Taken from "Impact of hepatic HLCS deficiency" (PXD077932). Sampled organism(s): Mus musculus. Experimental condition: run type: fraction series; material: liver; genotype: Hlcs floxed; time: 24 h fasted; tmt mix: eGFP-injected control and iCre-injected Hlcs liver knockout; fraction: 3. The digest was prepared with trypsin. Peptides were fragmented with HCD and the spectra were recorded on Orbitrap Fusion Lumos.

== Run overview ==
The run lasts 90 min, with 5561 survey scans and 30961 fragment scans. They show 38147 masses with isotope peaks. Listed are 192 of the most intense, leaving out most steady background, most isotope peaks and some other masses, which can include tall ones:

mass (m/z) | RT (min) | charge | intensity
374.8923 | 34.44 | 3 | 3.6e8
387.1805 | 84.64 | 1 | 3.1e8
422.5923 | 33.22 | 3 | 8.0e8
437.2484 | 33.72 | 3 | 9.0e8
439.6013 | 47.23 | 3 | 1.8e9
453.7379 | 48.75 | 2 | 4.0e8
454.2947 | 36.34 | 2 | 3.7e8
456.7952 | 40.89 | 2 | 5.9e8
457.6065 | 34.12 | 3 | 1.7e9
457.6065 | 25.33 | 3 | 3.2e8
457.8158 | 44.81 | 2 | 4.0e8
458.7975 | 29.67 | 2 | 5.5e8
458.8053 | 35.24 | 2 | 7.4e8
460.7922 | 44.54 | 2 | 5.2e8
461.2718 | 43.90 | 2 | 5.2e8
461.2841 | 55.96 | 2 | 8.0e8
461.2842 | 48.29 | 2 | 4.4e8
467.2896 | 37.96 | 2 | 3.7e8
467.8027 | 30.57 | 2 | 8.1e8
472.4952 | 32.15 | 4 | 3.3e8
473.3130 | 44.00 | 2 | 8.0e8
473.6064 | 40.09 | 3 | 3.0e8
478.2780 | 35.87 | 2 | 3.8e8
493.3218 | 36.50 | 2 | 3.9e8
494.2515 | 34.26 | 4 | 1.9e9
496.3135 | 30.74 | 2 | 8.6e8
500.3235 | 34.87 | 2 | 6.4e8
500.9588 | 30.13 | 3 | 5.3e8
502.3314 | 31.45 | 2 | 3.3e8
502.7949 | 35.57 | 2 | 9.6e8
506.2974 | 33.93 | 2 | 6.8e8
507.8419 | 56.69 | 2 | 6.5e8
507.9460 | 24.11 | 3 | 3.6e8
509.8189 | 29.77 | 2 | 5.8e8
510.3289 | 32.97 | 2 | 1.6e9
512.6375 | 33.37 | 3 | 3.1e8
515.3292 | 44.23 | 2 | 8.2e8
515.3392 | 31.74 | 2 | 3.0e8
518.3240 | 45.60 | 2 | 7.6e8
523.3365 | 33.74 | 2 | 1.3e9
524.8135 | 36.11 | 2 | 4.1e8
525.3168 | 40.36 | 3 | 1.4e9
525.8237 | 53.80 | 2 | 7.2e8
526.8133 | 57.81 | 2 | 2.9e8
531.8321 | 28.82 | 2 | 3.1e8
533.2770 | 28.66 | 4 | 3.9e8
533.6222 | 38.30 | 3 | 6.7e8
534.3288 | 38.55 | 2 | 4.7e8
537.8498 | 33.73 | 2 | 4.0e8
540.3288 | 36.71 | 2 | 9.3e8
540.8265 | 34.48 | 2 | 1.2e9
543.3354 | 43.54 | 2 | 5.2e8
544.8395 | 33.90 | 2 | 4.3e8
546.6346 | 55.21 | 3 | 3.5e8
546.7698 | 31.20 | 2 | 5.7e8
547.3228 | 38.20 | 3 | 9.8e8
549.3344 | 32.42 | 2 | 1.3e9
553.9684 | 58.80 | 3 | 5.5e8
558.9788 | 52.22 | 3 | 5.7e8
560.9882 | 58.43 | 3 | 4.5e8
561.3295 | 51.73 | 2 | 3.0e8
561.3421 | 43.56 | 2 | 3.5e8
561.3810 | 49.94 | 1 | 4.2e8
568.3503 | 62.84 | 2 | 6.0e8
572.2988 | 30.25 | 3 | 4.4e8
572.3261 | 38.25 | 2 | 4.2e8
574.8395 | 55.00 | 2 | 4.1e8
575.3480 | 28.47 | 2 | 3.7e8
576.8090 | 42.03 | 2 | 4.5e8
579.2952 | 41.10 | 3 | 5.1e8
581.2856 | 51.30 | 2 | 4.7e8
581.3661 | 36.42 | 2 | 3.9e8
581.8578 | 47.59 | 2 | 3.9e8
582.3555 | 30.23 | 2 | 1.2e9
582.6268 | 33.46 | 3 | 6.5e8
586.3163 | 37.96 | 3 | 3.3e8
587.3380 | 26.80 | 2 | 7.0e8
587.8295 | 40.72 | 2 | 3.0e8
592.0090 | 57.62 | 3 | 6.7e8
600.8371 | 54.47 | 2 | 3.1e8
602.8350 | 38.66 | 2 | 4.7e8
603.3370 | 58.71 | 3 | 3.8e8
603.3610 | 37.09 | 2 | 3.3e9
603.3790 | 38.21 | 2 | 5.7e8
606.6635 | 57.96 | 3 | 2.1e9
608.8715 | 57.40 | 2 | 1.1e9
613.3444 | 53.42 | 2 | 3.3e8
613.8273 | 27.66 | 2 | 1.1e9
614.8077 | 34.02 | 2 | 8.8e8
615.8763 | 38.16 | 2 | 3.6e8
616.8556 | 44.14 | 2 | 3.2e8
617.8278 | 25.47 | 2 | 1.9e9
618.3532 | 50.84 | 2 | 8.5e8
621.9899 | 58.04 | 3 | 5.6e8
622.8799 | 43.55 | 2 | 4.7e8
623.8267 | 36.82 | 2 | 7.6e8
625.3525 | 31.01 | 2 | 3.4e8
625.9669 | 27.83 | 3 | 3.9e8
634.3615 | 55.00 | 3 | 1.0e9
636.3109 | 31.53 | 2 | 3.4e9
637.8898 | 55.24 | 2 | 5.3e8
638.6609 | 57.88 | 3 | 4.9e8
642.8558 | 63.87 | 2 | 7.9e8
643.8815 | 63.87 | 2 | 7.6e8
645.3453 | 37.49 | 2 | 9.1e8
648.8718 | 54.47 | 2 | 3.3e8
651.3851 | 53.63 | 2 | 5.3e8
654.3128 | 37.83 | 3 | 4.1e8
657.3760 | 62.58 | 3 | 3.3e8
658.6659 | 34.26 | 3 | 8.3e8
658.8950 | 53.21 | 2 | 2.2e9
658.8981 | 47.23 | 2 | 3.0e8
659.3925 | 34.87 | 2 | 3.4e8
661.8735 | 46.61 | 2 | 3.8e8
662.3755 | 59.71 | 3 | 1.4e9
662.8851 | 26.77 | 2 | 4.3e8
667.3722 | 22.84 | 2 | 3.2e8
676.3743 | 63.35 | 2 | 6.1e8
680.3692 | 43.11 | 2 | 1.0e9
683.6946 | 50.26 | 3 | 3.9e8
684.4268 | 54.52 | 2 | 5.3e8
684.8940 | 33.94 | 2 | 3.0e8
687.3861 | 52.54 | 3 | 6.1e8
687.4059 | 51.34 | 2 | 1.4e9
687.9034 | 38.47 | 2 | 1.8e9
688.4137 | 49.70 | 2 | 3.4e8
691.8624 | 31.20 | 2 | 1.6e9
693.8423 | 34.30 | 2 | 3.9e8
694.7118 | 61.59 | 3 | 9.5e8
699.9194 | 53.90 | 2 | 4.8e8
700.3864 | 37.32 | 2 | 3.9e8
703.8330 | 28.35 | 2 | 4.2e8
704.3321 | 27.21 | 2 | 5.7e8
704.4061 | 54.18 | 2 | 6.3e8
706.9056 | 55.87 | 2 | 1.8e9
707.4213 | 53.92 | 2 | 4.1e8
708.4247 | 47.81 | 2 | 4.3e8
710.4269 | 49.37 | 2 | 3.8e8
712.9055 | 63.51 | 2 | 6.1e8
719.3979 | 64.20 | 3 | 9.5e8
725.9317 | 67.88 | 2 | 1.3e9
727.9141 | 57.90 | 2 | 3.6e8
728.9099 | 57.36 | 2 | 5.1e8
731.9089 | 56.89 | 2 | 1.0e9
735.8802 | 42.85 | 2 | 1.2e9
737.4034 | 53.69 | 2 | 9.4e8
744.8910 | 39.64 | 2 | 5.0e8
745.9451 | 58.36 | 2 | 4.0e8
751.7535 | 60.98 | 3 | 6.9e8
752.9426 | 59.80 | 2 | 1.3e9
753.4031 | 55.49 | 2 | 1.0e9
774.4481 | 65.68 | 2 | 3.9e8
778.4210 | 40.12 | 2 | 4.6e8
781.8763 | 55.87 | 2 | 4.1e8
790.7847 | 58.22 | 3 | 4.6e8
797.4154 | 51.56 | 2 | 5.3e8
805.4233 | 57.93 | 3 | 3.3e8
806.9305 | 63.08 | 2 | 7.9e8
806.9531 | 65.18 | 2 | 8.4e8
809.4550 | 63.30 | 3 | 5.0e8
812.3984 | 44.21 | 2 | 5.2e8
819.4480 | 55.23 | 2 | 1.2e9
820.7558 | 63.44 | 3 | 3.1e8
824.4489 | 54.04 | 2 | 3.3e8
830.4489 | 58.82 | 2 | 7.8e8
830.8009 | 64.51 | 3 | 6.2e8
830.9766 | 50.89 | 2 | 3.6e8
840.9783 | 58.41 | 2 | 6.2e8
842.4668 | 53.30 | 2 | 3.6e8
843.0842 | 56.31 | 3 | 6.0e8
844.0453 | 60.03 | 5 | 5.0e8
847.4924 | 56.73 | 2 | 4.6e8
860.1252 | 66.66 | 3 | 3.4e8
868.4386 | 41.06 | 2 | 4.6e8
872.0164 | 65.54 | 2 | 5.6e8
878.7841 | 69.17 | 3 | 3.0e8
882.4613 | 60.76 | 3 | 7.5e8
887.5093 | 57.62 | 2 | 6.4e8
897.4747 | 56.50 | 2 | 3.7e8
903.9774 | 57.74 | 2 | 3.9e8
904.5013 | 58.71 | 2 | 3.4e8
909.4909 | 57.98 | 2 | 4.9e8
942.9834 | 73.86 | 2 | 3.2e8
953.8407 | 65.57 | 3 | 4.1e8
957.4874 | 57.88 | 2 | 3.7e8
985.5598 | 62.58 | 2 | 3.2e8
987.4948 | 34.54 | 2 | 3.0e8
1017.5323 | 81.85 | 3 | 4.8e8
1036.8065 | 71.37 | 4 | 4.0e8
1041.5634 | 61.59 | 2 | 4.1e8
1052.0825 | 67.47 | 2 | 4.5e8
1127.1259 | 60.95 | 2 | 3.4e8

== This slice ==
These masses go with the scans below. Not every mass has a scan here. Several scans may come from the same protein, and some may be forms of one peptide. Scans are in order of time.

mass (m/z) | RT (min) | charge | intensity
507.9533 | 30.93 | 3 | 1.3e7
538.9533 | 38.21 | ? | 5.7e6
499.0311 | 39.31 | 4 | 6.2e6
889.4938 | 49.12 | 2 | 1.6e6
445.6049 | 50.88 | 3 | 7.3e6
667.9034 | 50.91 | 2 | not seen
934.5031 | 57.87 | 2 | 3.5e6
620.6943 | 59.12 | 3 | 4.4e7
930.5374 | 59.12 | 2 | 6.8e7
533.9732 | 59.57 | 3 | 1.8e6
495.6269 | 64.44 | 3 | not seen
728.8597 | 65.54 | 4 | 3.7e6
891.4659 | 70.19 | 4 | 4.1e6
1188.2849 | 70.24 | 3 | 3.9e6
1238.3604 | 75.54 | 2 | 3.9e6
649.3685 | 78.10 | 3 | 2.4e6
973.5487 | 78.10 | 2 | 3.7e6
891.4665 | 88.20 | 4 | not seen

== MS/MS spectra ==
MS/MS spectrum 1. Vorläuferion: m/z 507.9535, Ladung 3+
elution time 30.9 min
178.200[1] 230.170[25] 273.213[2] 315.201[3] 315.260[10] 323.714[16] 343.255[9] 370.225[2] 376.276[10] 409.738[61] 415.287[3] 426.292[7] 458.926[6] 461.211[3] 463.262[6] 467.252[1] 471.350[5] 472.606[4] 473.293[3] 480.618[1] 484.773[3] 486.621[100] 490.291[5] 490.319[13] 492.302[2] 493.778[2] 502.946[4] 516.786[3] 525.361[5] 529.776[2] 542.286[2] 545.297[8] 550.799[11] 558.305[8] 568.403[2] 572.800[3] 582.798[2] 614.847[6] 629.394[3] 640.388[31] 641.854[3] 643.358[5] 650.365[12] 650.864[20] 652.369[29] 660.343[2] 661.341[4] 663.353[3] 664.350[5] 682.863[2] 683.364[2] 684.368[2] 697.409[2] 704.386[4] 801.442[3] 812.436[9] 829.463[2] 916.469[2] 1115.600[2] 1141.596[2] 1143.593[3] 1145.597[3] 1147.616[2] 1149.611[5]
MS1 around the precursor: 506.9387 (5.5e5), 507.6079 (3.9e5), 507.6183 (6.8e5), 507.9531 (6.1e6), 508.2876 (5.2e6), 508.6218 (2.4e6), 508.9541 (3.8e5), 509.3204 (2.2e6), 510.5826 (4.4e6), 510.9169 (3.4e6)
Candidate sequences:
1) [TMT6plex]-LM[Oxidation]VDGDRNK[TMT6plex] | 0.99
Assignments: [(376.276, "y1"), (490.319, "y2"), (323.714, "y3++"), (409.738, "y5++"), (467.252, "y6++"), (516.786, "y7++"), (343.255, "b1"), (490.291, "b2"), (704.386, "b4"), (473.293, "y2-NH3"), (629.394, "y3-NH3"), (315.201, "y3-NH3++"), (801.442, "y5-NH3"), (916.469, "y6-NH3"), (1115.600, "y8-CH4SO"), (426.292, "b2-CH4SO"), (525.361, "b3-CH4SO"), (640.388, "b4-CH4SO"), (697.409, "b5-CH4SO"), (812.436, "b6-CH4SO"), (315.260, "a1"), (486.621, "precursor-CH4SO+++"), (230.170, "intact tag")]

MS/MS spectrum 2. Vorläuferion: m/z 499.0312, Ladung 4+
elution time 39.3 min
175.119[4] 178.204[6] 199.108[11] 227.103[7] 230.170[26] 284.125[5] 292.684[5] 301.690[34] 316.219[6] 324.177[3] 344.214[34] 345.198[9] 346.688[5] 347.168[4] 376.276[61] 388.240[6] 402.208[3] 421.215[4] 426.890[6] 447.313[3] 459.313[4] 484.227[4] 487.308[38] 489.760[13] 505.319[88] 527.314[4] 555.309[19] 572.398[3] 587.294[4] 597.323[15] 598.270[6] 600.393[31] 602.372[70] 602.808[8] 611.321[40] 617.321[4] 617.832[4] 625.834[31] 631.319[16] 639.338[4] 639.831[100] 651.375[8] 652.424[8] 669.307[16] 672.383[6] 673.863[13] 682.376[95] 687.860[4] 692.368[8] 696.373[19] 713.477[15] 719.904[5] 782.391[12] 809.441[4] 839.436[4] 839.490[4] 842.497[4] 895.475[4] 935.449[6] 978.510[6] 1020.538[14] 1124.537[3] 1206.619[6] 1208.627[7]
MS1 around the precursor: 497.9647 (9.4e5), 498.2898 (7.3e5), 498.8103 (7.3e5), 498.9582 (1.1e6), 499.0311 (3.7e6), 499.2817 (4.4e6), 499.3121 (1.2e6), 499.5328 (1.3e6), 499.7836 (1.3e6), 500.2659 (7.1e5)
Candidate sequences:
1) [TMT6plex]-NPNHFRPEGLPEK[TMT6plex] | 0.99
Assignments: [(376.276, "y1"), (505.319, "y2"), (602.372, "y3"), (301.690, "y3++"), (651.375, "y9++"), (719.904, "y10++"), (344.214, "b1"), (555.309, "b3"), (692.368, "b4"), (346.688, "b4++"), (839.436, "b5"), (611.321, "b8++"), (639.831, "b9++"), (426.890, "b9+++"), (696.373, "b10++"), (487.308, "y2-H2O"), (292.684, "y3-H2O++"), (978.510, "b6-NH3"), (489.760, "b6-NH3++"), (602.808, "b8-NH3++"), (631.319, "b9-NH3++"), (687.860, "b10-NH3++"), (316.219, "a1"), (527.314, "a3"), (199.108, "internal PE-CO"), (227.103, "internal PE"), (284.125, "internal PEG"), (230.170, "intact tag")]
Likely also present: [TMT6plex]-GTVIIIANHGDR/3 at m/z 498.96, with y1 175.119, y3 347.168, b2 388.240, y4 484.227, y5 598.270, b4 600.393, y6 669.307, b5 713.477, y7 782.391, y8 895.475

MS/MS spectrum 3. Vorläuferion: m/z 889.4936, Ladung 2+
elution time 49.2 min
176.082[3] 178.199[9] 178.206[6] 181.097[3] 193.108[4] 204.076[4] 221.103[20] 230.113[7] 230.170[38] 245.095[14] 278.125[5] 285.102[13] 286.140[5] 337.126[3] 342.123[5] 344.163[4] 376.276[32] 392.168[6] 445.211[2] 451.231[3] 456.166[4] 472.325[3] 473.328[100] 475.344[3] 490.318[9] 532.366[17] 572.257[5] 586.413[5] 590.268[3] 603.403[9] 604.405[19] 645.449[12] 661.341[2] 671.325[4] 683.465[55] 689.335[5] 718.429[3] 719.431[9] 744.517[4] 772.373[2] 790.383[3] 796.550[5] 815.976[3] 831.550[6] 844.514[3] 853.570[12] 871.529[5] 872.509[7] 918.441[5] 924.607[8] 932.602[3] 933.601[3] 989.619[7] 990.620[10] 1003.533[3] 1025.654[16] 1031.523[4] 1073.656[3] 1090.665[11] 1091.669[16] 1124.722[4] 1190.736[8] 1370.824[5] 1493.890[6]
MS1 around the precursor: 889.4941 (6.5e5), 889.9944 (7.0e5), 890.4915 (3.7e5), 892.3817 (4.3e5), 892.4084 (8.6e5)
Candidate sequences:
1) M[Oxidation]HGGGPTVTAGLPLPK[TMT6plex] | 0.99
Assignments: [(376.276, "y1"), (473.328, "y2"), (586.413, "y3"), (683.465, "y4"), (796.550, "y5"), (853.570, "y6"), (924.607, "y7"), (1025.654, "y8"), (1124.722, "y9"), (1493.890, "y14"), (815.976, "y15++"), (285.102, "b2"), (342.123, "b3"), (456.166, "b5"), (221.103, "b2-CH4SO"), (278.125, "b3-CH4SO"), (392.168, "b5-CH4SO"), (590.268, "b7-CH4SO"), (689.335, "b8-CH4SO"), (790.383, "b9-CH4SO"), (918.441, "b11-CH4SO"), (1031.523, "b12-CH4SO"), (230.113, "internal TAG"), (230.170, "intact tag")]

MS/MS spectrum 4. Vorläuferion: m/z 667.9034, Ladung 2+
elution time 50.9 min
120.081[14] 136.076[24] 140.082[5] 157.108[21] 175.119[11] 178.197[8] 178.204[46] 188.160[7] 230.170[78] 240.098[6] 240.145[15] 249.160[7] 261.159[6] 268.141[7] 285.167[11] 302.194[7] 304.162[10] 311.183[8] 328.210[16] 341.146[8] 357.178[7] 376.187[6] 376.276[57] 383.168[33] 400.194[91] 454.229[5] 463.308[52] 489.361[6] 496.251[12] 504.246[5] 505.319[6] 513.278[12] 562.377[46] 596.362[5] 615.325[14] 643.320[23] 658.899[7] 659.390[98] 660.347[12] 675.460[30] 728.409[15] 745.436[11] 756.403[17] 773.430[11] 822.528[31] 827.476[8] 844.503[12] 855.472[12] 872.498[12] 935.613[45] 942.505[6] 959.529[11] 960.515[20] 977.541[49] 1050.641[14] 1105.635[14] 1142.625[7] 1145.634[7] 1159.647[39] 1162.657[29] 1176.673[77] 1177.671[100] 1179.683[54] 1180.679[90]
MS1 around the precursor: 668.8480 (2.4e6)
Candidate sequences:
1) RQDLFIVSK[TMT6plex] | 0.99
Assignments: [(376.276, "y1"), (463.308, "y2"), (562.377, "y3"), (675.460, "y4"), (822.528, "y5"), (935.613, "y6"), (1050.641, "y7"), (285.167, "b2"), (400.194, "b3"), (513.278, "b4"), (660.347, "b5"), (773.430, "b6"), (872.498, "b7"), (959.529, "b8"), (268.141, "b2-NH3"), (383.168, "b3-NH3"), (496.251, "b4-NH3"), (643.320, "b5-NH3"), (756.403, "b6-NH3"), (855.472, "b7-NH3"), (942.505, "b8-NH3"), (745.436, "a6"), (844.503, "a7"), (658.899, "precursor-H2O++"), (659.390, "precursor-NH3++"), (261.159, "internal LF"), (357.178, "internal QDL"), (376.187, "internal DLF"), (504.246, "internal QDLF"), (120.081, "F immonium"), (230.170, "intact tag")]

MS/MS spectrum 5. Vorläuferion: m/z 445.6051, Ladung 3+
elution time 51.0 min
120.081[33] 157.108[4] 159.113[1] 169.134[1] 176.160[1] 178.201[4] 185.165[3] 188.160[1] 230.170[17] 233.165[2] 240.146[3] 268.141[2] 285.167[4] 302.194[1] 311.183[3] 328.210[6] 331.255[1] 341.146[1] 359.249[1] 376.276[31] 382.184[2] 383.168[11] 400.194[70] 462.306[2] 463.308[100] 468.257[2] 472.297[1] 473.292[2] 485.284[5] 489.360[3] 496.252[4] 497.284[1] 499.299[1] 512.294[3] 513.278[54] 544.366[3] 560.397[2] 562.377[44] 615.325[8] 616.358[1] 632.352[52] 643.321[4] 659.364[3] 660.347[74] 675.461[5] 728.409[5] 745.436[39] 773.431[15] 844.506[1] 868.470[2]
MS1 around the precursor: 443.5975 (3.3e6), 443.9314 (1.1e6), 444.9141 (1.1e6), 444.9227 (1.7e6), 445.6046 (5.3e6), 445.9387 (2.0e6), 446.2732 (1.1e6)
The same neutral mass as scan 4, at another charge and at about the same time. The peaks in common include scan 4's b3, b4, b5, b6, y1, y2, y3 and y4.
Candidate sequences:
1) RQDLFIVSK[TMT6plex] | 0.99
Assignments: [(376.276, "y1"), (463.308, "y2"), (562.377, "y3"), (675.461, "y4"), (285.167, "b2"), (400.194, "b3"), (513.278, "b4"), (660.347, "b5"), (773.431, "b6"), (359.249, "y1-NH3"), (544.366, "y3-H2O"), (268.141, "b2-NH3"), (382.184, "b3-H2O"), (383.168, "b3-NH3"), (496.252, "b4-NH3"), (643.321, "b5-NH3"), (485.284, "a4"), (632.352, "a5"), (745.436, "a6"), (120.081, "F immonium"), (230.170, "intact tag")]

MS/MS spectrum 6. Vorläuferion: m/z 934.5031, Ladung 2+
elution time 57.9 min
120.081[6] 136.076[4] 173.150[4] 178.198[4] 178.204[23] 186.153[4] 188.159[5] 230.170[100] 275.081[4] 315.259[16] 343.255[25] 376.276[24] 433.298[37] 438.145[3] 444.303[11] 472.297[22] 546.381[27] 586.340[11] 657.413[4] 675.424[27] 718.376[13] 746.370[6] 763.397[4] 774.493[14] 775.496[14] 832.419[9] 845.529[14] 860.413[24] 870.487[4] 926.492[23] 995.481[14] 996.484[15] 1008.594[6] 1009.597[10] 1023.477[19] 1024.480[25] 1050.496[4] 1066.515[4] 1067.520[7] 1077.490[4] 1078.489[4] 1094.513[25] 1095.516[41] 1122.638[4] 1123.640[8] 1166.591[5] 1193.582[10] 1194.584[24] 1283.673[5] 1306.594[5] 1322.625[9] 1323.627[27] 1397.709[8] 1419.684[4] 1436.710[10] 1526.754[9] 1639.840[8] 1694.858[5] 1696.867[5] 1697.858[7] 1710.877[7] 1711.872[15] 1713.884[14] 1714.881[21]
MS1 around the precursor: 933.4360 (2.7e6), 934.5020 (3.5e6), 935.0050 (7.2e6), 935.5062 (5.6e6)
Candidate sequences:
1) [TMT6plex]-LENC[Carbamidomethyl]NYAVELGK[TMT6plex] | 0.80
2) [TMT6plex]-IENC[Carbamidomethyl]NYAVELGK[TMT6plex] | 0.15
These differ only by I and L, which have the same mass.
Assignments (top candidate): [(376.276, "y1"), (433.298, "y2"), (546.381, "y3"), (675.424, "y4"), (774.493, "y5"), (845.529, "y6"), (1008.594, "y7"), (1122.638, "y8"), (343.255, "b1"), (472.297, "b2"), (586.340, "b3"), (746.370, "b4"), (860.413, "b5"), (1023.477, "b6"), (1094.513, "b7"), (1193.582, "b8"), (1322.625, "b9"), (657.413, "y4-H2O"), (1077.490, "b7-NH3"), (315.259, "a1"), (444.303, "a2"), (718.376, "a4"), (832.419, "a5"), (995.481, "a6"), (1066.515, "a7"), (438.145, "internal C[Carbamidomethyl]NY"), (136.076, "Y immonium"), (230.170, "intact tag"), (996.484, "a6 isotope"), (1024.480, "b6 isotope"), (1078.489, "b7-NH3 isotope")]

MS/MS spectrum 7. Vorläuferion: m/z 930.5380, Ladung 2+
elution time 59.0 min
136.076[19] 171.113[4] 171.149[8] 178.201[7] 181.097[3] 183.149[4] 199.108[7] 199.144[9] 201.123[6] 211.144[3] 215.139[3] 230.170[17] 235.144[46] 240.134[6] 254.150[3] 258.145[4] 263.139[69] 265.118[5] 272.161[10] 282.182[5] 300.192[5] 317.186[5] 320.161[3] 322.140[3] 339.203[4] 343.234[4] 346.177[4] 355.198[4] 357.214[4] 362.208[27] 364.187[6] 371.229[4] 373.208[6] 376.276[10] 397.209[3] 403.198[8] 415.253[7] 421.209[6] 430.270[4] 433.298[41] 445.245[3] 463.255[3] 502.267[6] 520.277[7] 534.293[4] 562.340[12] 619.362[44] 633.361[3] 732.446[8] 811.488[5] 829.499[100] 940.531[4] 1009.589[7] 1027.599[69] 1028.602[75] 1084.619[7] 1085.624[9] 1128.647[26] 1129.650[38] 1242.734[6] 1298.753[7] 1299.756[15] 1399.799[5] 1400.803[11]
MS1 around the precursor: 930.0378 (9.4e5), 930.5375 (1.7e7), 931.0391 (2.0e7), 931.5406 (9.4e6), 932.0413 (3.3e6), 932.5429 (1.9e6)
Candidate sequences:
1) YVVVTGITPTPLGEGK[TMT6plex] | 0.99
Assignments: [(376.276, "y1"), (433.298, "y2"), (562.340, "y3"), (619.362, "y4"), (732.446, "y5"), (829.499, "y6"), (1027.599, "y8"), (1399.799, "y12"), (263.139, "b2"), (362.208, "b3"), (811.488, "y6-H2O"), (1009.589, "y8-H2O"), (235.144, "a2"), (171.113, "internal GI"), (171.149, "internal VV-CO"), (181.097, "internal TP-H2O"), (183.149, "internal PL-CO"), (199.108, "internal TP"), (199.144, "internal VV"), (201.123, "internal VT"), (211.144, "internal PL"), (215.139, "internal IT"), (240.134, "internal VTG-H2O"), (254.150, "internal TGI-H2O"), (258.145, "internal VTG"), (272.161, "internal TGI"), (282.182, "internal VVT-H2O"), (300.192, "internal VVT"), (357.214, "internal VVTG"), (371.229, "internal VTGI"), (373.208, "internal TGIT"), (397.209, "internal TPTP"), (136.076, "Y immonium"), (230.170, "intact tag"), (1028.602, "y8 isotope")]

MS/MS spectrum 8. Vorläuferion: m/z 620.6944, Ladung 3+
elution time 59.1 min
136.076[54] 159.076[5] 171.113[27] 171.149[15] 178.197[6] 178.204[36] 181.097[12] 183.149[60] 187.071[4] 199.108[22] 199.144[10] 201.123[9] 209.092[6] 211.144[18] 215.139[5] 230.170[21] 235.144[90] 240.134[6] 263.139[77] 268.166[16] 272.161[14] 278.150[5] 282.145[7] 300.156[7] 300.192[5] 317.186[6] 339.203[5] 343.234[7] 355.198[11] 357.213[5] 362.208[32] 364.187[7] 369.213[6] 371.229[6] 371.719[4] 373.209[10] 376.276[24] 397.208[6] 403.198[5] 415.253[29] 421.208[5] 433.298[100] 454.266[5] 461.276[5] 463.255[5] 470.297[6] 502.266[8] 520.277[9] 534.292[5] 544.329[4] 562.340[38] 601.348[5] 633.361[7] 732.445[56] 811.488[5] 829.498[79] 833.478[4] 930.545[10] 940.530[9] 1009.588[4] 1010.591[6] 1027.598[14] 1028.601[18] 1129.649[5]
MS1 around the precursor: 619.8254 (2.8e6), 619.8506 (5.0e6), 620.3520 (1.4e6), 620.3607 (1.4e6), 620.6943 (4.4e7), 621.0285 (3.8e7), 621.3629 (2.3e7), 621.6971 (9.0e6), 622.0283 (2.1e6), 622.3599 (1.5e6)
The same neutral mass as scan 7, at another charge and at about the same time. The peaks in common include that scan's b2, b3, y1, y2, y3, y5, y6 and y8.
Candidate sequences:
1) YVVVTGITPTPLGEGK[TMT6plex] | 0.98
Assignments: [(376.276, "y1"), (433.298, "y2"), (562.340, "y3"), (732.445, "y5"), (829.498, "y6"), (415.253, "y6++"), (1027.598, "y8"), (263.139, "b2"), (362.208, "b3"), (461.276, "b4"), (833.478, "b8"), (544.329, "y3-H2O"), (601.348, "y4-H2O"), (811.488, "y6-H2O"), (1009.588, "y8-H2O"), (235.144, "a2"), (159.076, "internal TG"), (171.113, "internal GI"), (171.149, "internal VV-CO"), (181.097, "internal TP-H2O"), (183.149, "internal PL-CO"), (187.071, "internal GE"), (199.108, "internal TP"), (199.144, "internal VV"), (201.123, "internal VT"), (211.144, "internal PL"), (215.139, "internal IT"), (268.166, "internal PLG"), (272.161, "internal TGI"), (282.145, "internal TPT-H2O"), (300.156, "internal TPT"), (300.192, "internal VVT"), (357.213, "internal VVTG"), (369.213, "internal GITP"), (371.229, "internal VTGI"), (373.209, "internal TGIT"), (397.208, "internal TPTP"), (136.076, "Y immonium"), (230.170, "intact tag")]

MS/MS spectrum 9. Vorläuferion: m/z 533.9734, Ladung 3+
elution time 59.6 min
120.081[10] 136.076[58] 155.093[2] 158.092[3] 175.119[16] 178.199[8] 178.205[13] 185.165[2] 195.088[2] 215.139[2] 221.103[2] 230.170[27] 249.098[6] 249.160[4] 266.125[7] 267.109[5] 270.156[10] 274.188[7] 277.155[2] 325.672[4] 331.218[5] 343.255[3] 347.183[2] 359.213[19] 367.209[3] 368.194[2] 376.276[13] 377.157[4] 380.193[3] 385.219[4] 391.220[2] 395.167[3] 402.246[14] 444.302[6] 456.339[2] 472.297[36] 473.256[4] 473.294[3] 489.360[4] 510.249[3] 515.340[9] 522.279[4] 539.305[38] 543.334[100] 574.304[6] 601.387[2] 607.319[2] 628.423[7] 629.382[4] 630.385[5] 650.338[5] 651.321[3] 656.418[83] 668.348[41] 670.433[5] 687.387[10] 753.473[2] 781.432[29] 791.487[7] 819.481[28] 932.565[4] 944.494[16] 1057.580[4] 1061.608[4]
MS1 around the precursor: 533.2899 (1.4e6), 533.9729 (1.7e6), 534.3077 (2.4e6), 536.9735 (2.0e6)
Candidate sequences:
1) [TMT6plex]-ELALYLEHQVR | 0.99
Assignments: [(175.119, "y1"), (274.188, "y2"), (402.246, "y3"), (539.305, "y4"), (270.156, "y4++"), (668.348, "y5"), (781.432, "y6"), (391.220, "y6++"), (944.494, "y7"), (1057.580, "y8"), (359.213, "b1"), (472.297, "b2"), (543.334, "b3"), (656.418, "b4"), (819.481, "b5"), (932.565, "b6"), (1061.608, "b7"), (158.092, "y1-NH3"), (385.219, "y3-NH3"), (522.279, "y4-NH3"), (650.338, "y5-H2O"), (651.321, "y5-NH3"), (325.672, "y5-H2O++"), (331.218, "a1"), (444.302, "a2"), (515.340, "a3"), (628.423, "a4"), (791.487, "a5"), (249.098, "internal EH-H2O"), (249.160, "internal LY-CO"), (266.125, "internal HQ"), (267.109, "internal EH"), (277.155, "internal LY"), (377.157, "internal EHQ-H2O"), (380.193, "internal LEH"), (395.167, "internal EHQ"), (136.076, "Y immonium"), (230.170, "intact tag")]

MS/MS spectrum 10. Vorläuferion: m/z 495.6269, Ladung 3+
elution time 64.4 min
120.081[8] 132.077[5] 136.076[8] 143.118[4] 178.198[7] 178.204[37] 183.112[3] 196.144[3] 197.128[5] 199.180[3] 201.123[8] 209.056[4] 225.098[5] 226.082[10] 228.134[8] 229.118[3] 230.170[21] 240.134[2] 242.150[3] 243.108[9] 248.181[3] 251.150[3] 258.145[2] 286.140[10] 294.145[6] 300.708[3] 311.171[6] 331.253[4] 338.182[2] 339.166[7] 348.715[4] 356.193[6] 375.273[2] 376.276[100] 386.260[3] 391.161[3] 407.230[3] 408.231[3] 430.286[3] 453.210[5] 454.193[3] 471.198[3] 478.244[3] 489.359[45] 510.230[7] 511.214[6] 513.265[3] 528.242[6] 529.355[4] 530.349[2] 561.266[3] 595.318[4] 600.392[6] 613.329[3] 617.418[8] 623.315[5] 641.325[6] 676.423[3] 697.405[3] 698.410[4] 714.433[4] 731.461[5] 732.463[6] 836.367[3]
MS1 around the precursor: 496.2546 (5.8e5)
Candidate sequences:
1) QNLDGLLNQLK[TMT6plex] | 0.99
Assignments: [(376.276, "y1"), (489.359, "y2"), (617.418, "y3"), (731.461, "y4"), (243.108, "b2"), (356.193, "b3"), (528.242, "b5"), (641.325, "b6"), (600.392, "y3-NH3"), (714.433, "y4-NH3"), (225.098, "b2-H2O"), (226.082, "b2-NH3"), (338.182, "b3-H2O"), (339.166, "b3-NH3"), (453.210, "b4-H2O"), (454.193, "b4-NH3"), (510.230, "b5-H2O"), (511.214, "b5-NH3"), (623.315, "b6-H2O"), (613.329, "a6"), (201.123, "internal LD-CO"), (228.134, "internal NL"), (229.118, "internal LD"), (242.150, "internal QL"), (286.140, "internal LDG"), (230.170, "intact tag")]

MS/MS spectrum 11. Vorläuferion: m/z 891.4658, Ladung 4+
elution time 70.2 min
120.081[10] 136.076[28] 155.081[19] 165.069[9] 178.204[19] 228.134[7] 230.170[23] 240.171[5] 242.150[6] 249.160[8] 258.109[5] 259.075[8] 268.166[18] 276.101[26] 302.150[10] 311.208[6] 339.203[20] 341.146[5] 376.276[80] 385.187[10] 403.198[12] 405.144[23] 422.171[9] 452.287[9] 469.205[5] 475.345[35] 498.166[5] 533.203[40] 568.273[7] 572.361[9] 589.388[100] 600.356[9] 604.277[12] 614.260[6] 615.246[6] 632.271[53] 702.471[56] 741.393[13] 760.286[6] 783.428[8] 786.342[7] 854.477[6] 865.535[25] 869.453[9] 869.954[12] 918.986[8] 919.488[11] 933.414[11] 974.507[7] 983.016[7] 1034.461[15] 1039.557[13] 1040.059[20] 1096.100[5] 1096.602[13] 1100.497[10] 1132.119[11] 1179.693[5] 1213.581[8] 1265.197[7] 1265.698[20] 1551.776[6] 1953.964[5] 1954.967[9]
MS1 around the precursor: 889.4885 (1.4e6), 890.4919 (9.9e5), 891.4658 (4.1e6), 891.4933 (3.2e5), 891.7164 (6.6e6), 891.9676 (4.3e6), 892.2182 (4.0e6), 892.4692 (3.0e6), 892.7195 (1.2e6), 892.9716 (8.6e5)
Candidate sequences:
1) M[Oxidation]QEQVPGFTPGLAILQVGDRDDSNLYINVK[TMT6plex] | 0.99
Assignments: [(376.276, "y1"), (475.345, "y2"), (589.388, "y3"), (702.471, "y4"), (865.535, "y5"), (1179.693, "y8"), (783.428, "y11++"), (869.453, "y13++"), (918.986, "y14++"), (983.016, "y15++"), (1039.557, "y16++"), (1096.100, "y17++"), (1265.197, "y21++"), (276.101, "b2"), (405.144, "b3"), (533.203, "b4"), (632.271, "b5"), (786.342, "b7"), (933.414, "b8"), (1034.461, "b9"), (572.361, "y3-NH3"), (974.507, "y15-NH3++"), (259.075, "b2-NH3"), (341.146, "b3-CH4SO"), (469.205, "b4-CH4SO"), (568.273, "b5-CH4SO"), (614.260, "b5-H2O"), (615.246, "b5-NH3"), (604.277, "a5"), (155.081, "internal PG"), (228.134, "internal QV"), (242.150, "internal LQ"), (258.109, "internal QE"), (268.166, "internal PGL"), (302.150, "internal PGF"), (339.203, "internal PGLA"), (403.198, "internal PGFT"), (452.287, "internal PGLAI"), (120.081, "F immonium"), (136.076, "Y immonium"), (230.170, "intact tag"), (869.954, "y13++ isotope"), (919.488, "y14++ isotope"), (1040.059, "y16++ isotope"), (1096.602, "y17++ isotope")]

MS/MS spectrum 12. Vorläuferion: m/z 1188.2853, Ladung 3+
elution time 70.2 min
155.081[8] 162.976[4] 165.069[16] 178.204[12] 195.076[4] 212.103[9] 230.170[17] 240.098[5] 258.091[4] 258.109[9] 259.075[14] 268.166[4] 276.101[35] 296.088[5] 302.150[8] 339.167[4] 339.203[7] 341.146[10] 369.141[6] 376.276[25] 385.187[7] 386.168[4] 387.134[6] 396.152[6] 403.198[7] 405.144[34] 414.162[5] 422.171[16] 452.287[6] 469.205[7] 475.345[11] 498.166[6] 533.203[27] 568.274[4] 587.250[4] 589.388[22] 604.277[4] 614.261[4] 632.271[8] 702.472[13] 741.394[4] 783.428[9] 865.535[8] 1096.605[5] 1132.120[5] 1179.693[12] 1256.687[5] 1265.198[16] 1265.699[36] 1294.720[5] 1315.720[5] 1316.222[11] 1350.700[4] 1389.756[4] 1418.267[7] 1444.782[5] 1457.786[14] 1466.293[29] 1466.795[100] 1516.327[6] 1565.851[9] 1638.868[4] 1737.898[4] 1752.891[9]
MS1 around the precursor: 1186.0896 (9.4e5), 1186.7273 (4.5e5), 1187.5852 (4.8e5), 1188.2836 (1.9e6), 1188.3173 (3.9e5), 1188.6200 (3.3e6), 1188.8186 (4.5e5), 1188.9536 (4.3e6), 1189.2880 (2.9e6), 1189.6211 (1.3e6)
The same neutral mass as scan 11, at another charge and at about the same time. Shared peaks include scan 11's y1, y2, y3, y4, y5, y8, y11++ and y21++.
Candidate sequences:
1) M[Oxidation]QEQVPGFTPGLAILQVGDRDDSNLYINVK[TMT6plex] | 0.99
Assignments: [(376.276, "y1"), (475.345, "y2"), (589.388, "y3"), (702.472, "y4"), (865.535, "y5"), (1179.693, "y8"), (1294.720, "y9"), (1565.851, "y11"), (783.428, "y11++"), (1737.898, "y13"), (1265.198, "y21++"), (1315.720, "y22++"), (1466.293, "y25++"), (276.101, "b2"), (405.144, "b3"), (533.203, "b4"), (632.271, "b5"), (1256.687, "y21-NH3++"), (1457.786, "y25-NH3++"), (212.103, "b2-CH4SO"), (258.091, "b2-H2O"), (259.075, "b2-NH3"), (341.146, "b3-CH4SO"), (387.134, "b3-H2O"), (469.205, "b4-CH4SO"), (568.274, "b5-CH4SO"), (614.261, "b5-H2O"), (604.277, "a5"), (155.081, "internal PG"), (240.098, "internal QE-H2O"), (258.109, "internal QE"), (268.166, "internal PGL"), (302.150, "internal PGF"), (339.203, "internal PGLA"), (386.168, "internal QEQ"), (403.198, "internal PGFT"), (452.287, "internal PGLAI"), (230.170, "intact tag"), (1265.699, "y21++ isotope"), (1316.222, "y22++ isotope")]

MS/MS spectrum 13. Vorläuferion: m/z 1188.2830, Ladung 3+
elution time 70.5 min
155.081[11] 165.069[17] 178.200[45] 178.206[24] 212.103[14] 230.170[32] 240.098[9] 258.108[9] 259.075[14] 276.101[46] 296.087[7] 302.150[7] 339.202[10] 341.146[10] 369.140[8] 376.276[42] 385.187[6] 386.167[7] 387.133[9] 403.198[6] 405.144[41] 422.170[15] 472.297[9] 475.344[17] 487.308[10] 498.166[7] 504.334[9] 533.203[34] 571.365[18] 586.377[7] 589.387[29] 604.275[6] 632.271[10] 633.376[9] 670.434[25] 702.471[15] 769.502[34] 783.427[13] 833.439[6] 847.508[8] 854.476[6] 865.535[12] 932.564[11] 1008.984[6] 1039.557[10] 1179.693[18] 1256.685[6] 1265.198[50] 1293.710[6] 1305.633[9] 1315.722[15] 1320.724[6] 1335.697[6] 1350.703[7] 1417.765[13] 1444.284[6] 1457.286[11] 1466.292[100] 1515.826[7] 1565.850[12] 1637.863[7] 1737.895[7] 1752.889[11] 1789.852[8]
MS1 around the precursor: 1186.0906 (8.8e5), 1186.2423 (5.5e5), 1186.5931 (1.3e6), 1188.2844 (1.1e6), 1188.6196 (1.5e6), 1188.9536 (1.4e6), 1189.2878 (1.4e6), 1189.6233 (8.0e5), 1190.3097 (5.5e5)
Same precursor as scan 12 and at about the same time. Recurring here: that scan's y5, y8, y11, y11++, y13, y21++, y22++ and y25++.
Candidate sequences:
1) M[Oxidation]QEQVPGFTPGLAILQVGDRDDSNLYINVK[TMT6plex] | 0.99
Assignments: [(376.276, "y1"), (475.344, "y2"), (589.387, "y3"), (702.471, "y4"), (865.535, "y5"), (1179.693, "y8"), (1565.850, "y11"), (783.427, "y11++"), (1737.895, "y13"), (1039.557, "y16++"), (1265.198, "y21++"), (1315.722, "y22++"), (1417.765, "y24++"), (1466.292, "y25++"), (1515.826, "y26++"), (276.101, "b2"), (405.144, "b3"), (533.203, "b4"), (632.271, "b5"), (1256.685, "y21-NH3++"), (1457.286, "y25-H2O++"), (212.103, "b2-CH4SO"), (259.075, "b2-NH3"), (341.146, "b3-CH4SO"), (387.133, "b3-H2O"), (604.275, "a5"), (155.081, "internal PG"), (240.098, "internal QE-H2O"), (258.108, "internal QE"), (302.150, "internal PGF"), (339.202, "internal PGLA"), (386.167, "internal QEQ"), (403.198, "internal PGFT"), (230.170, "intact tag")]

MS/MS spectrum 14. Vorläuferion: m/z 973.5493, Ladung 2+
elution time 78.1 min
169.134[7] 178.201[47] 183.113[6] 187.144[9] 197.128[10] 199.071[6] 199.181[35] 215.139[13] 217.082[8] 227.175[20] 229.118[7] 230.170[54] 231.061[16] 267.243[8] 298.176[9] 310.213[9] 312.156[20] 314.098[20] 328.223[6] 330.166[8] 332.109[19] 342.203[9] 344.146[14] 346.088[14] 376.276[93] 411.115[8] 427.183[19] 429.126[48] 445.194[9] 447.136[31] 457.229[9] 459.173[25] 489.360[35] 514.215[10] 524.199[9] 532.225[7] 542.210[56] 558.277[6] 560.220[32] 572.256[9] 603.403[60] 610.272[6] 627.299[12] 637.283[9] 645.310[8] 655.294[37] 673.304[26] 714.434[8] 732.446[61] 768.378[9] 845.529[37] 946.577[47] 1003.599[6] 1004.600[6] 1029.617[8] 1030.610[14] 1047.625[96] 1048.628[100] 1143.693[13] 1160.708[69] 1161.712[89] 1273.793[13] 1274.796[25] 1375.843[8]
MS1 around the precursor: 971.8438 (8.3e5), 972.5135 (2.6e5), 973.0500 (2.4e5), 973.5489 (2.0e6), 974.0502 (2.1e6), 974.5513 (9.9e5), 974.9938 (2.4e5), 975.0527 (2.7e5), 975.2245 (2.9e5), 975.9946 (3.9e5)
Candidate sequences:
1) ILDDDTIITTLENLK[TMT6plex] | 0.99
Assignments: [(376.276, "y1"), (489.360, "y2"), (603.403, "y3"), (732.446, "y4"), (845.529, "y5"), (946.577, "y6"), (1047.625, "y7"), (1160.708, "y8"), (1273.793, "y9"), (227.175, "b2"), (342.203, "b3"), (457.229, "b4"), (572.256, "b5"), (673.304, "b6"), (714.434, "y4-H2O"), (1029.617, "y7-H2O"), (1143.693, "y8-NH3"), (655.294, "b6-H2O"), (768.378, "b7-H2O"), (199.181, "a2"), (645.310, "a6"), (187.144, "internal TI-CO"), (197.128, "internal TI-H2O"), (199.071, "internal DT-H2O"), (215.139, "internal TI"), (217.082, "internal DT"), (229.118, "internal LD"), (231.061, "internal DD"), (310.213, "internal TII-H2O"), (312.156, "internal DTI-H2O"), (314.098, "internal DDT-H2O"), (328.223, "internal TII"), (330.166, "internal DTI"), (332.109, "internal DDT"), (344.146, "internal LDD"), (346.088, "internal DDD"), (445.194, "internal DDTI"), (447.136, "internal DDDT"), (459.173, "internal LDDD"), (230.170, "intact tag"), (1048.628, "y7 isotope"), (1161.712, "y8 isotope")]

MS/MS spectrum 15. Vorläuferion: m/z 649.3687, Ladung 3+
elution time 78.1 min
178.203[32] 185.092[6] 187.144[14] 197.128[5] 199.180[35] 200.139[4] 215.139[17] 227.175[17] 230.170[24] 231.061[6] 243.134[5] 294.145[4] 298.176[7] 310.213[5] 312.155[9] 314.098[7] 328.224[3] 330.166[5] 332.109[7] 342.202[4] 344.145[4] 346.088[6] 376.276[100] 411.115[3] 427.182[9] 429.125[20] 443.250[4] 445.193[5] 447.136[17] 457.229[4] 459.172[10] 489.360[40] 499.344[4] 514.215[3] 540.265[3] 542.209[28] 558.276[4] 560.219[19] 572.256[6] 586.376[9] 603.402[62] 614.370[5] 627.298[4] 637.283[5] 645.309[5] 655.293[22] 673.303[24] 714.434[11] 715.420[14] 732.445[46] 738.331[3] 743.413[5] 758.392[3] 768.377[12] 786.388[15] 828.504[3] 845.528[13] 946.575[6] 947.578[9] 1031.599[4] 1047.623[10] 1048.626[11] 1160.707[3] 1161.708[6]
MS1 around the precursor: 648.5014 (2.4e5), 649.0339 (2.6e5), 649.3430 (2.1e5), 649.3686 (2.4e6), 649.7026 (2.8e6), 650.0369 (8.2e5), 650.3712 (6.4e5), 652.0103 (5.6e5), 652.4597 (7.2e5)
Same neutral mass as scan 14, at another charge and at about the same time. The peaks in common include that scan's y1, y2, y3, y4, y5, y6, y7 and y8.
Candidate sequences:
1) ILDDDTIITTLENLK[TMT6plex] | 0.99
Assignments: [(376.276, "y1"), (489.360, "y2"), (603.402, "y3"), (732.445, "y4"), (845.528, "y5"), (946.575, "y6"), (1047.623, "y7"), (1160.707, "y8"), (227.175, "b2"), (342.202, "b3"), (457.229, "b4"), (572.256, "b5"), (673.303, "b6"), (786.388, "b7"), (586.376, "y3-NH3"), (714.434, "y4-H2O"), (715.420, "y4-NH3"), (828.504, "y5-NH3"), (655.293, "b6-H2O"), (768.377, "b7-H2O"), (199.180, "a2"), (645.309, "a6"), (758.392, "a7"), (187.144, "internal TI-CO"), (197.128, "internal TI-H2O"), (215.139, "internal TI"), (231.061, "internal DD"), (243.134, "internal LE"), (310.213, "internal TII-H2O"), (312.155, "internal DTI-H2O"), (314.098, "internal DDT-H2O"), (328.224, "internal TII"), (330.166, "internal DTI"), (332.109, "internal DDT"), (344.145, "internal LDD"), (346.088, "internal DDD"), (443.250, "internal DTII"), (445.193, "internal DDTI"), (447.136, "internal DDDT"), (459.172, "internal LDDD"), (230.170, "intact tag"), (1048.626, "y7 isotope")]

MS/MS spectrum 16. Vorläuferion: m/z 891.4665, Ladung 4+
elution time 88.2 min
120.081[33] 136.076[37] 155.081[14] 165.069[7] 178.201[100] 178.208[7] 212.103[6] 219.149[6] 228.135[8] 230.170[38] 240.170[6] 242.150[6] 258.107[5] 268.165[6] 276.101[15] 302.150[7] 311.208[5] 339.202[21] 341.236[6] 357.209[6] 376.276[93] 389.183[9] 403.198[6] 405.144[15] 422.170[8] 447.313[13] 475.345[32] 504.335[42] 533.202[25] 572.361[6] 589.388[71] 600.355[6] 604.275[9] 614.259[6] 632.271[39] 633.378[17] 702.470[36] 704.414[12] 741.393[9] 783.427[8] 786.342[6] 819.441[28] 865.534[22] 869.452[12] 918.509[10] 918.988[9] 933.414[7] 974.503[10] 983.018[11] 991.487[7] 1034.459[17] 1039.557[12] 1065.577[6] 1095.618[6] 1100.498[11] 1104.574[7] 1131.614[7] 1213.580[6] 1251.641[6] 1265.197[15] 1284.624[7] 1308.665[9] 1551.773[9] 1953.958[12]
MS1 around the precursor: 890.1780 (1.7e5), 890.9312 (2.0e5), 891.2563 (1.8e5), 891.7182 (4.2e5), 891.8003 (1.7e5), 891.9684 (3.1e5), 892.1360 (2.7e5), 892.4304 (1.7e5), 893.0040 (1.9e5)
The same precursor as scan 11, but 18 min later. Shared peaks include that scan's y4, y5, y11++, y13++, y14++, y15++, y16++ and y21++.
Candidate sequences:
1) M[Oxidation]QEQVPGFTPGLAILQVGDRDDSNLYINVK[TMT6plex] | 0.99
Assignments: [(376.276, "y1"), (475.345, "y2"), (589.388, "y3"), (702.470, "y4"), (865.534, "y5"), (783.427, "y11++"), (869.452, "y13++"), (918.988, "y14++"), (983.018, "y15++"), (1039.557, "y16++"), (1131.614, "y18++"), (1265.197, "y21++"), (276.101, "b2"), (405.144, "b3"), (533.202, "b4"), (632.271, "b5"), (786.342, "b7"), (933.414, "b8"), (1034.459, "b9"), (572.361, "y3-NH3"), (974.503, "y15-NH3++"), (212.103, "b2-CH4SO"), (614.259, "b5-H2O"), (1308.665, "b13-CH4SO"), (604.275, "a5"), (155.081, "internal PG"), (228.135, "internal QV"), (242.150, "internal LQ"), (258.107, "internal QE"), (268.165, "internal PGL"), (302.150, "internal PGF"), (339.202, "internal PGLA"), (403.198, "internal PGFT"), (120.081, "F immonium"), (136.076, "Y immonium"), (230.170, "intact tag")]

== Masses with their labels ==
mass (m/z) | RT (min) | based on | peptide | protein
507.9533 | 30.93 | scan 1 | [TMT6plex]-LM[Oxidation]VDGDRNK[TMT6plex] | Pls3
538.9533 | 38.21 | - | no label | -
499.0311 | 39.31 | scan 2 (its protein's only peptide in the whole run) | [TMT6plex]-NPNHFRPEGLPEK[TMT6plex] | Saa4 (rests on one peptide)
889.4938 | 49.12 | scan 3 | M[Oxidation]HGGGPTVTAGLPLPK[TMT6plex] | Mthfd1
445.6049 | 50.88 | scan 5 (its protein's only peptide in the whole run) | RQDLFIVSK[TMT6plex] | Akr1b1 (rests on one peptide)
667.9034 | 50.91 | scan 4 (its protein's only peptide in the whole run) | RQDLFIVSK[TMT6plex] | Akr1b1 (rests on one peptide)
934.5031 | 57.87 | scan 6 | [TMT6plex]-LENC[Carbamidomethyl]NYAVELGK[TMT6plex] (I or L uncertain) | Pls3 (or a close relative)
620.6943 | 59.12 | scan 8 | YVVVTGITPTPLGEGK[TMT6plex] | Mthfd1
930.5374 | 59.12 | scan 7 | YVVVTGITPTPLGEGK[TMT6plex] | Mthfd1
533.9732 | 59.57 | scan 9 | [TMT6plex]-ELALYLEHQVR | Abhd3
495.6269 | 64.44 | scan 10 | QNLDGLLNQLK[TMT6plex] | Dync1h1
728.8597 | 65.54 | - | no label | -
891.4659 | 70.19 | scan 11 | M[Oxidation]QEQVPGFTPGLAILQVGDRDDSNLYINVK[TMT6plex] | Mthfd1
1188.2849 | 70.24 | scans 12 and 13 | M[Oxidation]QEQVPGFTPGLAILQVGDRDDSNLYINVK[TMT6plex] | Mthfd1
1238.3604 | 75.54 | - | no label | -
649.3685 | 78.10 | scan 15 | ILDDDTIITTLENLK[TMT6plex] | Dync1h1
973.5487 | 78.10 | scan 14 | ILDDDTIITTLENLK[TMT6plex] | Dync1h1
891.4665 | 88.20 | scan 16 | M[Oxidation]QEQVPGFTPGLAILQVGDRDDSNLYINVK[TMT6plex] | Mthfd1

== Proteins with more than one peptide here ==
- Scans 1 and 6: 2 peptides of Plastin-3 (Pls3, Q99K51). These scans cover residues 60-68 and 460-471 of its 630 residues. 1 of the peptides could also come from a close relative.
- Scans 3, 7, 8, 11, 12, 13 and 16: 3 peptides of C-1-tetrahydrofolate synthase, cytoplasmic (Mthfd1, Q922D8). These scans cover residues 27-56, 371-386 and 706-721 of its 935 residues.
- Scans 10, 14 and 15: 2 peptides of Cytoplasmic dynein 1 heavy chain 1 (Dync1h1, Q9JHU4). These scans cover residues 1359-1369 and 3758-3772 of its 4644 residues.